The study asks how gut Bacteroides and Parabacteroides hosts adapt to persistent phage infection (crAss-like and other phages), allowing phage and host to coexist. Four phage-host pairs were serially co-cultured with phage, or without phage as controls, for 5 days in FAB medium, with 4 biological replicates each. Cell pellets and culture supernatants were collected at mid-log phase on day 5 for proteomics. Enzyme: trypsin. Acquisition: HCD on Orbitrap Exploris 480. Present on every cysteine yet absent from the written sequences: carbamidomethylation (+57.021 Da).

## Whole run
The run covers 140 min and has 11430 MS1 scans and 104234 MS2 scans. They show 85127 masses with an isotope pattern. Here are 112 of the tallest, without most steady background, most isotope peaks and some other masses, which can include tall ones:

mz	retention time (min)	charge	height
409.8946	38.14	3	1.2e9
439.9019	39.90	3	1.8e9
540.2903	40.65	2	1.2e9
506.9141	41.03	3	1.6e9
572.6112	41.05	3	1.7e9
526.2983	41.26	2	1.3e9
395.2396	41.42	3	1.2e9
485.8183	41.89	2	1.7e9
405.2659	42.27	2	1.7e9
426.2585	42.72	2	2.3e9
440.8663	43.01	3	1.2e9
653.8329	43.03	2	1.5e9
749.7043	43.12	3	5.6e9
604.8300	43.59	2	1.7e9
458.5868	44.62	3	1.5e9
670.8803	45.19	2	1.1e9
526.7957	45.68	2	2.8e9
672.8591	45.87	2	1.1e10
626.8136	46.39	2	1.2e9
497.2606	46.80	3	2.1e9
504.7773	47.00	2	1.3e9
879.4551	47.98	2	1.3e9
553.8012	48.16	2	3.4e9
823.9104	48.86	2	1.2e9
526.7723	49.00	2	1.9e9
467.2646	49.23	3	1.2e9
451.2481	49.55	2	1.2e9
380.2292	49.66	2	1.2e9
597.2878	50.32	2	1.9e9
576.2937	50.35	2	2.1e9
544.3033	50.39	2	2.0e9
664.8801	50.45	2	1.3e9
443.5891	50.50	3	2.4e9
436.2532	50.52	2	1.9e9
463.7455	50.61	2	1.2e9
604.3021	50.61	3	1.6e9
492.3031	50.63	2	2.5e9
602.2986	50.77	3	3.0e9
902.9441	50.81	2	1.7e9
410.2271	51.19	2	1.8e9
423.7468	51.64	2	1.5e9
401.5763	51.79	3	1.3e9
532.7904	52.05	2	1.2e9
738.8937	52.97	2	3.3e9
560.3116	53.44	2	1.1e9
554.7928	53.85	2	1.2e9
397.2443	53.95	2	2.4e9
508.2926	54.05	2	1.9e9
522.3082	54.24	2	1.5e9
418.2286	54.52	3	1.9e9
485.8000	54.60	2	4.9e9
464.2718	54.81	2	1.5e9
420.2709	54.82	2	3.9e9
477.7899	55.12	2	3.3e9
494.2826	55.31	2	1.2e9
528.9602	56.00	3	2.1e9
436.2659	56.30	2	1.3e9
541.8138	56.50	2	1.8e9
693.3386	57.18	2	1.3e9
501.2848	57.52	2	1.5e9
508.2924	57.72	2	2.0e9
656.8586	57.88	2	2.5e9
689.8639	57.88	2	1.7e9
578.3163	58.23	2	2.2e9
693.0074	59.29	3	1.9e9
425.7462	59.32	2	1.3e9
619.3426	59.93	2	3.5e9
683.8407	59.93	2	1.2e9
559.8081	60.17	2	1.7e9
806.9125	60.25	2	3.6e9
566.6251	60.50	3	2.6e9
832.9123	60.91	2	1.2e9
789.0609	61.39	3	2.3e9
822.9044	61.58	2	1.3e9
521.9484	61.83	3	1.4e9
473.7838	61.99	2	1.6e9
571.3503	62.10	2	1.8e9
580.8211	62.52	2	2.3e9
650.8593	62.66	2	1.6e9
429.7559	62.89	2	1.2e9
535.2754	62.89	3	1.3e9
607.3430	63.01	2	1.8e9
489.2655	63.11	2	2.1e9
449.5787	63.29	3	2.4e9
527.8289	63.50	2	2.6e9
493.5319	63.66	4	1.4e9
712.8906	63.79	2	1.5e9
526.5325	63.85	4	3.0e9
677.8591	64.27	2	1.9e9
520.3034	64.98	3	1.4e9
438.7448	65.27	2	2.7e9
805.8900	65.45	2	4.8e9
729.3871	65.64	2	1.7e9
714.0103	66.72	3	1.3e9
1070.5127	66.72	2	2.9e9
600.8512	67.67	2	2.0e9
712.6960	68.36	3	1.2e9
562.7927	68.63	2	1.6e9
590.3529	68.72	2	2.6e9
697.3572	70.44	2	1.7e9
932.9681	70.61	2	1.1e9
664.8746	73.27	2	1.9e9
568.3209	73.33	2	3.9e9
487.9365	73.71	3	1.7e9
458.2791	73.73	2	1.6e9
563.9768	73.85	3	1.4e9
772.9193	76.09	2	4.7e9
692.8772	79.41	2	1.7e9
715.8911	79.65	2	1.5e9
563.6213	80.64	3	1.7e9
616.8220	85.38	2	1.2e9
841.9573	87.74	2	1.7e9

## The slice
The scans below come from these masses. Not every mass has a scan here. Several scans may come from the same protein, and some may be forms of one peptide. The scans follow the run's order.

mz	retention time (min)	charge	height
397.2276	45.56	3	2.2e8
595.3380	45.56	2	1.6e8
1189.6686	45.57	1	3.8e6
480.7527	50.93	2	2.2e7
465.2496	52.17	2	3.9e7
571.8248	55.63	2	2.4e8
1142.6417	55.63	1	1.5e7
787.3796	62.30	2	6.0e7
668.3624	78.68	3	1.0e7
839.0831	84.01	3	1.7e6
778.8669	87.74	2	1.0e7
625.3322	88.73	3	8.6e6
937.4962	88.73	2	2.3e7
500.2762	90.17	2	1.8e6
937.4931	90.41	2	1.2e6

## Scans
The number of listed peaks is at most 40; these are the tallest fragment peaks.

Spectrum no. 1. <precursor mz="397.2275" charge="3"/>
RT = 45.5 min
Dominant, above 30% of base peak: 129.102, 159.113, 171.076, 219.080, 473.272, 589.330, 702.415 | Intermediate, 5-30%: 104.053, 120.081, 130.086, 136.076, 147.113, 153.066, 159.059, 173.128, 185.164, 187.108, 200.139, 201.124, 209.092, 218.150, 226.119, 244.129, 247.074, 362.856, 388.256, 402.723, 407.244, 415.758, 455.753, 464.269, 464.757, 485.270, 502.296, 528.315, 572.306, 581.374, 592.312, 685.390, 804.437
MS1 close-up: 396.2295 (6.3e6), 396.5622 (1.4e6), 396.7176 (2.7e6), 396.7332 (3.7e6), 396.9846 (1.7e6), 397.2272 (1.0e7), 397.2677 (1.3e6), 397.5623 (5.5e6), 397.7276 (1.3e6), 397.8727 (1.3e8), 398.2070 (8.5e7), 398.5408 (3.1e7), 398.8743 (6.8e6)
Best candidate: SVAKPSNFLAR (confidence 0.60) or something unlisted (confidence 0.40)
What each peak is:
m/z 804.437: y7
m/z 402.723: y7++
m/z 502.296: y9++
m/z 187.108: b2
m/z 159.113: a2
m/z 120.081: Imm-F

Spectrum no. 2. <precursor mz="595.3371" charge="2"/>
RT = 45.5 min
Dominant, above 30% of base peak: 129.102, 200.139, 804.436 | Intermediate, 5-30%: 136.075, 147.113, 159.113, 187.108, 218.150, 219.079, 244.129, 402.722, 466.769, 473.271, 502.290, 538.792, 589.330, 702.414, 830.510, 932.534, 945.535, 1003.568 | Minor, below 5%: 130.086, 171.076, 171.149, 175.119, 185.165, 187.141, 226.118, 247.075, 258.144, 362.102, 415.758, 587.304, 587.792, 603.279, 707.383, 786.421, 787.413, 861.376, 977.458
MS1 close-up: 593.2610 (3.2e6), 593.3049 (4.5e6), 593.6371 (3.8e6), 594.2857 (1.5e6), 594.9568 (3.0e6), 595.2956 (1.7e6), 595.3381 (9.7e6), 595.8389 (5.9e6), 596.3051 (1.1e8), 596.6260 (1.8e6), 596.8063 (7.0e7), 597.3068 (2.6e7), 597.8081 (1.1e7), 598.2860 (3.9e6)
Best candidate: SVAKPSNFLAR (confidence 0.99)
What each peak is:
m/z 175.119: y1
m/z 707.383: y6
m/z 804.436: y7
m/z 402.722: y7++
m/z 932.534: y8
m/z 466.769: y8++
m/z 1003.568: y9
m/z 502.290: y9++
m/z 187.108: b2
m/z 258.144: b3
m/z 786.421: y7-H2O
m/z 787.413: y7-NH3
m/z 159.113: a2
m/z 200.139: int AK
Likely interfering peptide: DMDKLSNGLAK/2 at m/z 596.31, with y1 147.113, y2 218.150, b2 247.075, b3 362.102, y6 589.330, b5 603.279, y7 702.414, y8 830.510, b8 861.376, y9 945.535

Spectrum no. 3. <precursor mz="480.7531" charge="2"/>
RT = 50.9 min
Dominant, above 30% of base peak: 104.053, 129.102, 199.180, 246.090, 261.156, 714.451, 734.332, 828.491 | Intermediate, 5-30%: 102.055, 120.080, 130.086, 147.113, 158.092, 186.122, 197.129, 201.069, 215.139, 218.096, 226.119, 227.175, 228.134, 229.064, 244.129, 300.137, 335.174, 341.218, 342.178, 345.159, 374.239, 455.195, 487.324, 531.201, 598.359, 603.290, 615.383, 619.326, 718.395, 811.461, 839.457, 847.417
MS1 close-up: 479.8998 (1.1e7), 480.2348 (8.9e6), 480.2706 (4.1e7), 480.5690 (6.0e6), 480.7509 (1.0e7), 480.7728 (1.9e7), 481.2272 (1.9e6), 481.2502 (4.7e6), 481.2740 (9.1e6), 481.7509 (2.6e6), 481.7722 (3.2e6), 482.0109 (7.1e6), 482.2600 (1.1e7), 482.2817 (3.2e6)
Best candidate: IIGGGPMMGK (confidence 0.99)
What each peak is:
m/z 147.113: y1
m/z 335.174: y3
m/z 734.332: y8
m/z 847.417: y9
m/z 227.175: b2
m/z 341.218: b4
m/z 129.102: y1-H2O
m/z 130.086: y1-NH3
m/z 186.122: y2-H2O
m/z 199.180: a2
m/z 228.134: int IGG
m/z 104.053: Imm-M
Likely interfering peptide: MNVQIINK/2 at m/z 480.27, with b2 246.090, y2 261.156, b3 345.159, y3 374.239, y4 487.324, y5 615.383, y6 714.451, y7 828.491

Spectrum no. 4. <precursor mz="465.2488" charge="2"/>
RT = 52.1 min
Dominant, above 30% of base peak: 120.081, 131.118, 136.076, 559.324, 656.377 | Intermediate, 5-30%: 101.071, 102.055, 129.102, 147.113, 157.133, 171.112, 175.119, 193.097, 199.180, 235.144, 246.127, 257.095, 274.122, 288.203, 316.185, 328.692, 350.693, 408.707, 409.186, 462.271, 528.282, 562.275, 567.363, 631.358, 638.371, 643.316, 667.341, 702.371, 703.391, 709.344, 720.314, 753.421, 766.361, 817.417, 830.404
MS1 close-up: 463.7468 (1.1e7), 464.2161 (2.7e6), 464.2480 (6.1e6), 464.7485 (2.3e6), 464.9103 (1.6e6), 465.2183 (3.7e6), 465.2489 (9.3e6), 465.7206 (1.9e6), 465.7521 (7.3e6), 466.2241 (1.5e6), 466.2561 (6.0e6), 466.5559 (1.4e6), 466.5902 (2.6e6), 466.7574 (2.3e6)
Best candidate: LCPPPAFK (confidence 0.99)
What each peak is:
m/z 147.113: y1
m/z 462.271: y4
m/z 559.324: y5
m/z 656.377: y6
m/z 328.692: y6++
m/z 408.707: y7++
m/z 274.122: b2
m/z 129.102: y1-H2O
m/z 246.127: a2
m/z 120.081: Imm-F

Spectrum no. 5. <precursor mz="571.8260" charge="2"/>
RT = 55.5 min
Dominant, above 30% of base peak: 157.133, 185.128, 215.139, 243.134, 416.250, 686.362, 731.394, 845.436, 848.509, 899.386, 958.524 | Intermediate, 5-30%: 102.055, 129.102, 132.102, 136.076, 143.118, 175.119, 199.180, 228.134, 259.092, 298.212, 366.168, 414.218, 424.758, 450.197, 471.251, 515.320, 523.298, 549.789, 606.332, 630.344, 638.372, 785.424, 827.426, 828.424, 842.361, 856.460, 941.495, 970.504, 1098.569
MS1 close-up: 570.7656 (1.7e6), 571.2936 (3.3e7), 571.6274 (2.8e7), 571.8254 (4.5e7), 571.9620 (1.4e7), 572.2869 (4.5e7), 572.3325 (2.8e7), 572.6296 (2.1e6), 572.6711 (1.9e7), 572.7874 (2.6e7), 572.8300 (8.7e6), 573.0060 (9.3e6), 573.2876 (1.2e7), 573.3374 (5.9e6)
Best candidate: ALINTDVPTAK (confidence 0.99)
What each peak is:
m/z 416.250: y4
m/z 515.320: y5
m/z 630.344: y6
m/z 731.394: y7
m/z 845.436: y8
m/z 958.524: y9
m/z 185.128: b2
m/z 298.212: b3
m/z 129.102: y1-H2O
m/z 827.426: y8-H2O
m/z 414.218: y8-H2O++
m/z 941.495: y9-NH3
m/z 471.251: y9-NH3++
m/z 157.133: a2
m/z 228.134: int IN
Likely interfering peptide: IEEELGANAVYGYKR/3 at m/z 571.29, with y1 175.119, b2 243.134, y4 523.298, y5 686.362, y8 970.504, y10 1098.569

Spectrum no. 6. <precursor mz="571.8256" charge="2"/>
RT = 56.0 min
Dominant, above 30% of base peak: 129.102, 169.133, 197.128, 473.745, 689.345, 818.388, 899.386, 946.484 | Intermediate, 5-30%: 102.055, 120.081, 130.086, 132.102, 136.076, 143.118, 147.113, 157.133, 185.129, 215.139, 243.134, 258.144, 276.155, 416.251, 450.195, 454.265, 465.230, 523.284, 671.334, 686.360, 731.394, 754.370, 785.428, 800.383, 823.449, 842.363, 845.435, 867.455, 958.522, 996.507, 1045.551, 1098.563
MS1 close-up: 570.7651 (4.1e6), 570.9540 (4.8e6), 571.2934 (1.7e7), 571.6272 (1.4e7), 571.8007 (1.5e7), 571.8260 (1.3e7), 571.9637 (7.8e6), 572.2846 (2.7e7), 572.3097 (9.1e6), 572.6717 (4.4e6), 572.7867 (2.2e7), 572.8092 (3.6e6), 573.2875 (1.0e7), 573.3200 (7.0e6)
Same precursor as scan 5 and at about the same time. The peaks in common include scan 5's b2, y4, y7, y8 and y9.
Best candidate: ALINTDVPTAK (confidence 0.99)
What each peak is:
m/z 147.113: y1
m/z 416.251: y4
m/z 731.394: y7
m/z 845.435: y8
m/z 958.522: y9
m/z 185.129: b2
m/z 129.102: y1-H2O
m/z 130.086: y1-NH3
m/z 157.133: a2

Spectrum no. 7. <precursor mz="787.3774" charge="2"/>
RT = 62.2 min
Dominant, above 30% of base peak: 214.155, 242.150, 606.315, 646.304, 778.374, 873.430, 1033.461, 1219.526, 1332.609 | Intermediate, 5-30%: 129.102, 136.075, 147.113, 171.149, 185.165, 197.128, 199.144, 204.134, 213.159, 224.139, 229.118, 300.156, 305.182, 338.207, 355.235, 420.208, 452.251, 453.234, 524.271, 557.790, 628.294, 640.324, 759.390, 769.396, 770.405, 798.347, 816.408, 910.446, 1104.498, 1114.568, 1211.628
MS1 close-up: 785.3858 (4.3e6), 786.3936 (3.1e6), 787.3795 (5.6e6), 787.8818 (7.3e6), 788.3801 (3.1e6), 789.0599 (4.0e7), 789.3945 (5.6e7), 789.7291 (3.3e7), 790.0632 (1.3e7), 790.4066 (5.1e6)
Best candidate: QLIDACGGLPEDTGK (confidence 0.99)
What each peak is:
m/z 147.113: y1
m/z 204.134: y2
m/z 305.182: y3
m/z 420.208: y4
m/z 646.304: y6
m/z 759.390: y7
m/z 816.408: y8
m/z 873.430: y9
m/z 1033.461: y10
m/z 1104.498: y11
m/z 1219.526: y12
m/z 1332.609: y13
m/z 242.150: b2
m/z 355.235: b3
m/z 129.102: y1-H2O
m/z 628.294: y6-H2O
m/z 224.139: b2-H2O
m/z 338.207: b3-NH3
m/z 452.251: b4-H2O
m/z 453.234: b4-NH3
m/z 524.271: b5-NH3
m/z 798.347: b8-NH3
m/z 910.446: b9-H2O
m/z 214.155: a2
m/z 778.374: parent-H2O++
m/z 229.118: int ID
m/z 300.156: int IDA

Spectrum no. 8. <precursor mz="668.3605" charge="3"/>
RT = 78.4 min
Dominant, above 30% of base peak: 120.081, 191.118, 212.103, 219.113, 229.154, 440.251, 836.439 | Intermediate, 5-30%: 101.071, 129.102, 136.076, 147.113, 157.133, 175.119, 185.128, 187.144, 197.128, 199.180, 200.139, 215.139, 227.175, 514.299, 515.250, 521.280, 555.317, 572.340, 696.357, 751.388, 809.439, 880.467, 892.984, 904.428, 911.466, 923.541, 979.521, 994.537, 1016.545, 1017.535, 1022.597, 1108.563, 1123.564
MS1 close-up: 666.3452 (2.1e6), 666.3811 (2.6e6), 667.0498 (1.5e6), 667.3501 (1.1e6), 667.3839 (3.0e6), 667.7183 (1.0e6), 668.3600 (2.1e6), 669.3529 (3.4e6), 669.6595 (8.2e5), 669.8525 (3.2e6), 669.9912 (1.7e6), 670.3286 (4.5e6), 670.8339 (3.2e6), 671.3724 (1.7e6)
Best candidate: AFIGIENNKPDAIQLMTK (confidence 0.90)
What each peak is:
m/z 147.113: y1
m/z 1016.545: y9
m/z 751.388: y13++
m/z 836.439: y15++
m/z 892.984: y16++
m/z 219.113: b2
m/z 129.102: y1-H2O
m/z 191.118: a2
m/z 101.071: Imm-Q
m/z 120.081: Imm-F

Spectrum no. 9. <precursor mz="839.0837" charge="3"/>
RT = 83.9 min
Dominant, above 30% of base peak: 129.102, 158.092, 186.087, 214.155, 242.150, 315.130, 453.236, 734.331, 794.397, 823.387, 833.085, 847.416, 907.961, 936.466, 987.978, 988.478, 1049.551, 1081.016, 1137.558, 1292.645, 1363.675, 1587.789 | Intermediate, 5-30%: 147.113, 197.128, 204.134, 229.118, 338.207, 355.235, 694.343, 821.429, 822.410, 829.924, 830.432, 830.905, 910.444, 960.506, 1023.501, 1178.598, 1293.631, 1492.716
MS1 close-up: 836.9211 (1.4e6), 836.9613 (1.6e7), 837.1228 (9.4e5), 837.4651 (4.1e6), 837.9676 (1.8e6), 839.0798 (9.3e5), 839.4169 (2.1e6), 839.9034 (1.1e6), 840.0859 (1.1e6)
Relative to scan 7, this peptide measures about 941.49 Da heavier. The peaks in common include scan 7's b2, b3, y1 and y2. Moved by the same mass: scan 7's y6 to 1587.789 (y16 here).
Best candidate: QLIDACGGLPEDTGKIIGGGPMMGK (confidence 0.90)
What each peak is:
m/z 147.113: y1
m/z 204.134: y2
m/z 734.331: y8
m/z 847.416: y9
m/z 960.506: y10
m/z 1587.789: y16
m/z 794.397: y16++
m/z 907.961: y19++
m/z 987.978: y20++
m/z 1023.501: y21++
m/z 1081.016: y22++
m/z 1137.558: y23++
m/z 242.150: b2
m/z 355.235: b3
m/z 129.102: y1-H2O
m/z 338.207: b3-NH3
m/z 453.236: b4-NH3
m/z 910.444: b9-H2O
m/z 214.155: a2
m/z 833.085: parent-H2O+++
m/z 229.118: int ID
m/z 988.478: y20++ iso1

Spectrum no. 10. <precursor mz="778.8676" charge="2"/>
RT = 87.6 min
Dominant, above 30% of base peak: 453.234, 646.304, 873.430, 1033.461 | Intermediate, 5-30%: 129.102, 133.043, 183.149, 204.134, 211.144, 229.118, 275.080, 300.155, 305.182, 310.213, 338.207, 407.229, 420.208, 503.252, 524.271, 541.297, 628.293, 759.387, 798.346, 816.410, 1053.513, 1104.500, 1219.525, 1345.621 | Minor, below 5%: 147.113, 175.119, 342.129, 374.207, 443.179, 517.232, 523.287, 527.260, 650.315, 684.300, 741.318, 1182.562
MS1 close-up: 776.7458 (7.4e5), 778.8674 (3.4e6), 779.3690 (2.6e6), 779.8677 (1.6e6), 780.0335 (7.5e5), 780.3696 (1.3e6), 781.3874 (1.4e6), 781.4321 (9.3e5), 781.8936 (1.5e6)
Against scan 7, this peptide measures about 17.02 Da lighter. The peaks in common include scan 7's y4, y6, y7, y8, y9, y10, y11 and y12. Shifted by that mass: scan 7's b3 to 338.207.
Best candidate: (pyro)-QLIDACGGLPEDTGK (confidence 0.99)
What each peak is:
m/z 147.113: y1
m/z 204.134: y2
m/z 305.182: y3
m/z 420.208: y4
m/z 646.304: y6
m/z 759.387: y7
m/z 816.410: y8
m/z 873.430: y9
m/z 1033.461: y10
m/z 517.232: y10++
m/z 1104.500: y11
m/z 1219.525: y12
m/z 338.207: b3
m/z 453.234: b4
m/z 524.271: b5
m/z 684.300: b6
m/z 741.318: b7
m/z 798.346: b8
m/z 129.102: y1-H2O
m/z 628.293: y6-H2O
m/z 310.213: a3
m/z 183.149: int LP-CO
m/z 211.144: int LP
m/z 229.118: int ID
m/z 275.080: int CGG
m/z 300.155: int IDA
m/z 342.129: int PED
m/z 443.179: int PEDT
m/z 133.043: Imm-C(cam)

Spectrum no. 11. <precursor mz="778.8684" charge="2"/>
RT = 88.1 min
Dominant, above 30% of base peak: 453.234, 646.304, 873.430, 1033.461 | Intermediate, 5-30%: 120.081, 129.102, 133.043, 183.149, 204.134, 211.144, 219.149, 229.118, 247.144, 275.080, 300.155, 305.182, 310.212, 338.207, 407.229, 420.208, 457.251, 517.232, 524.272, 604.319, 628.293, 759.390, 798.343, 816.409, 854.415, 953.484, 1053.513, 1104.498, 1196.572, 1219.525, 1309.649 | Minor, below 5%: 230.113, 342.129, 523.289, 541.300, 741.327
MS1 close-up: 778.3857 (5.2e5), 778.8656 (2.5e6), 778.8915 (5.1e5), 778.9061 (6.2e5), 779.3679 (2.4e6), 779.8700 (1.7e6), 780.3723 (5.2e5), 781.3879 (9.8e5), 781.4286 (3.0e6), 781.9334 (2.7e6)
Same precursor as scan 10 and at about the same time. Recurring here: that scan's y6, y7, y8, y9, y10, y10++, y11 and y12.
Best candidate: (pyro)-QLIDACGGLPEDTGK (confidence 0.99)
What each peak is:
m/z 204.134: y2
m/z 305.182: y3
m/z 420.208: y4
m/z 646.304: y6
m/z 759.390: y7
m/z 816.409: y8
m/z 873.430: y9
m/z 1033.461: y10
m/z 517.232: y10++
m/z 1104.498: y11
m/z 1219.525: y12
m/z 338.207: b3
m/z 453.234: b4
m/z 524.272: b5
m/z 741.327: b7
m/z 798.343: b8
m/z 129.102: y1-H2O
m/z 628.293: y6-H2O
m/z 310.212: a3
m/z 183.149: int LP-CO
m/z 211.144: int LP
m/z 229.118: int ID
m/z 275.080: int CGG
m/z 300.155: int IDA
m/z 342.129: int PED
m/z 133.043: Imm-C(cam)

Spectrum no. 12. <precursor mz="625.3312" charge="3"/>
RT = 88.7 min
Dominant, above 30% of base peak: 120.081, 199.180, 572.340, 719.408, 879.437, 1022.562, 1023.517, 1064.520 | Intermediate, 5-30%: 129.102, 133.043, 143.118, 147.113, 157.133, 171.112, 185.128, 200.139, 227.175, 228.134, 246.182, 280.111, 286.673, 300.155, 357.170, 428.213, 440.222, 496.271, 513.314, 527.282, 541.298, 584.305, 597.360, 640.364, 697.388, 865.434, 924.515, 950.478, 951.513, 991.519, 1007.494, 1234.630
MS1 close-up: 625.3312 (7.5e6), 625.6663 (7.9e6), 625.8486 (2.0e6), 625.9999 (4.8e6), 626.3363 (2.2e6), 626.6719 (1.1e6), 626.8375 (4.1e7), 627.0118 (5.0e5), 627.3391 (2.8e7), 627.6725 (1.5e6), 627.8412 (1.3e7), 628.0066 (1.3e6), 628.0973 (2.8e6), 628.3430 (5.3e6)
Best candidate: IADAGIVGLGGACFPTQVK (confidence 0.99)
What each peak is:
m/z 147.113: y1
m/z 246.182: y2
m/z 572.340: y5
m/z 286.673: y5++
m/z 719.408: y6
m/z 879.437: y7
m/z 440.222: y7++
m/z 950.478: y8
m/z 1007.494: y9
m/z 1064.520: y10
m/z 1234.630: y12
m/z 185.128: b2
m/z 300.155: b3
m/z 428.213: b5
m/z 541.298: b6
m/z 640.364: b7
m/z 697.388: b8
m/z 924.515: b11
m/z 129.102: y1-H2O
m/z 157.133: a2
m/z 143.118: int GI-CO
m/z 171.112: int GI
m/z 200.139: int QV-CO
m/z 228.134: int QV
m/z 120.081: Imm-F
m/z 133.043: Imm-C(cam)

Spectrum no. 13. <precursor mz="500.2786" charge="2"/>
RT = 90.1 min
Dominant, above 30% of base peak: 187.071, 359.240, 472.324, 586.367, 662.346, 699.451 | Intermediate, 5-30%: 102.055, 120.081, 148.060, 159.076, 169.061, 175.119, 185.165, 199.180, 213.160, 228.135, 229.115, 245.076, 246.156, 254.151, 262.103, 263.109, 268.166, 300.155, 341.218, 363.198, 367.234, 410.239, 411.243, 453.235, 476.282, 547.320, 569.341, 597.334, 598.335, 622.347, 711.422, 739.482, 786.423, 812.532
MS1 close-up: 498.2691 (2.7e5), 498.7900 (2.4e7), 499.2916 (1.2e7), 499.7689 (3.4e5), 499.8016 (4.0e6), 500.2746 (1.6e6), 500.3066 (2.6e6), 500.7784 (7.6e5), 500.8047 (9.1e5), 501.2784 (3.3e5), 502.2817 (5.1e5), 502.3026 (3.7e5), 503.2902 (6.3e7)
Best candidate: (pyro)-QLIDAITSR (confidence 0.99)
What each peak is:
m/z 175.119: y1
m/z 363.198: y3
m/z 476.282: y4
m/z 547.320: y5
m/z 662.346: y6
m/z 453.235: b4

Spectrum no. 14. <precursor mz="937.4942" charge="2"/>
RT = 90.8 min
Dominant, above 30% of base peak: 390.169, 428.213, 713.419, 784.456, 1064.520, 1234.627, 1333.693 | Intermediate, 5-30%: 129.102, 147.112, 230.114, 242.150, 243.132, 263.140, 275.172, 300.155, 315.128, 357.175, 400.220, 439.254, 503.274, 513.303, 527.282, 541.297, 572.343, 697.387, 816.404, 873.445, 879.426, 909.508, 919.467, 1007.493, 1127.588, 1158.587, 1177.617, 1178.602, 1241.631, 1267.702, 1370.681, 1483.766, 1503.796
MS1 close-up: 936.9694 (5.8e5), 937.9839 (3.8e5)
Same neutral mass as scan 12, at another charge, but 2 min later. Shared peaks include scan 12's b5, b6, b8, y1, y5, y9, y10 and y12.
Best candidate: IADAGIVGLGGACFPTQVK (confidence 0.99)
What each peak is:
m/z 147.112: y1
m/z 572.343: y5
m/z 1007.493: y9
m/z 1064.520: y10
m/z 1234.627: y12
m/z 1333.693: y13
m/z 1503.796: y15
m/z 300.155: b3
m/z 428.213: b5
m/z 541.297: b6
m/z 697.387: b8
m/z 129.102: y1-H2O
m/z 400.220: a5
m/z 513.303: a6
m/z 230.114: int TQ
m/z 242.150: int AGI
m/z 315.128: int ADAG
m/z 357.175: int DAGI
Likely interfering peptide: IEM(ox)LENDDLAPLIDQK/2 at m/z 936.97, with b2 243.132, y2 275.172, b3 390.169, y6 713.419, y7 784.456, y10 1127.588, y11 1241.631, y12 1370.681, y13 1483.766

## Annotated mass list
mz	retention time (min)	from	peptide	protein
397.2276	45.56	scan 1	SVAKPSNFLAR (uncertain)	rsxC, if the peptide is right
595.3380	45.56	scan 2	SVAKPSNFLAR	rsxC
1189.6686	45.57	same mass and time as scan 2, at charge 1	SVAKPSNFLAR	rsxC
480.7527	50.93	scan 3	IIGGGPMMGK	rsxC
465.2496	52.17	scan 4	LCPPPAFK	rsxC
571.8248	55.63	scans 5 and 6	ALINTDVPTAK	rsxC
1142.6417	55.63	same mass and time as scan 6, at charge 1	ALINTDVPTAK	rsxC
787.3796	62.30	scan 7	QLIDACGGLPEDTGK	rsxC
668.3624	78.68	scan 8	AFIGIENNKPDAIQLMTK	rsxC
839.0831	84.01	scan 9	QLIDACGGLPEDTGKIIGGGPMMGK	rsxC
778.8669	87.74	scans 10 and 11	(pyro)-QLIDACGGLPEDTGK	rsxC
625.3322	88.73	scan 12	IADAGIVGLGGACFPTQVK	rsxC
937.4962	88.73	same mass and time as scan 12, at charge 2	IADAGIVGLGGACFPTQVK	rsxC
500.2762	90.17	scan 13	(pyro)-QLIDAITSR	rsxC
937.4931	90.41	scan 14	IADAGIVGLGGACFPTQVK	rsxC

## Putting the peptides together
- Scans 2, 3, 4, 5, 6, 7, 8, 9, 10, 11, 12, 13 and 14: 9 peptides of Ion-translocating oxidoreductase complex subunit C (rsxC, A0A3E4KR04, Bacteroides intestinalis). These scans cover residues 130-156, 201-218, 242-250, 295-305 and 312-347 of its 445 residues. Scan 1 may belong here too.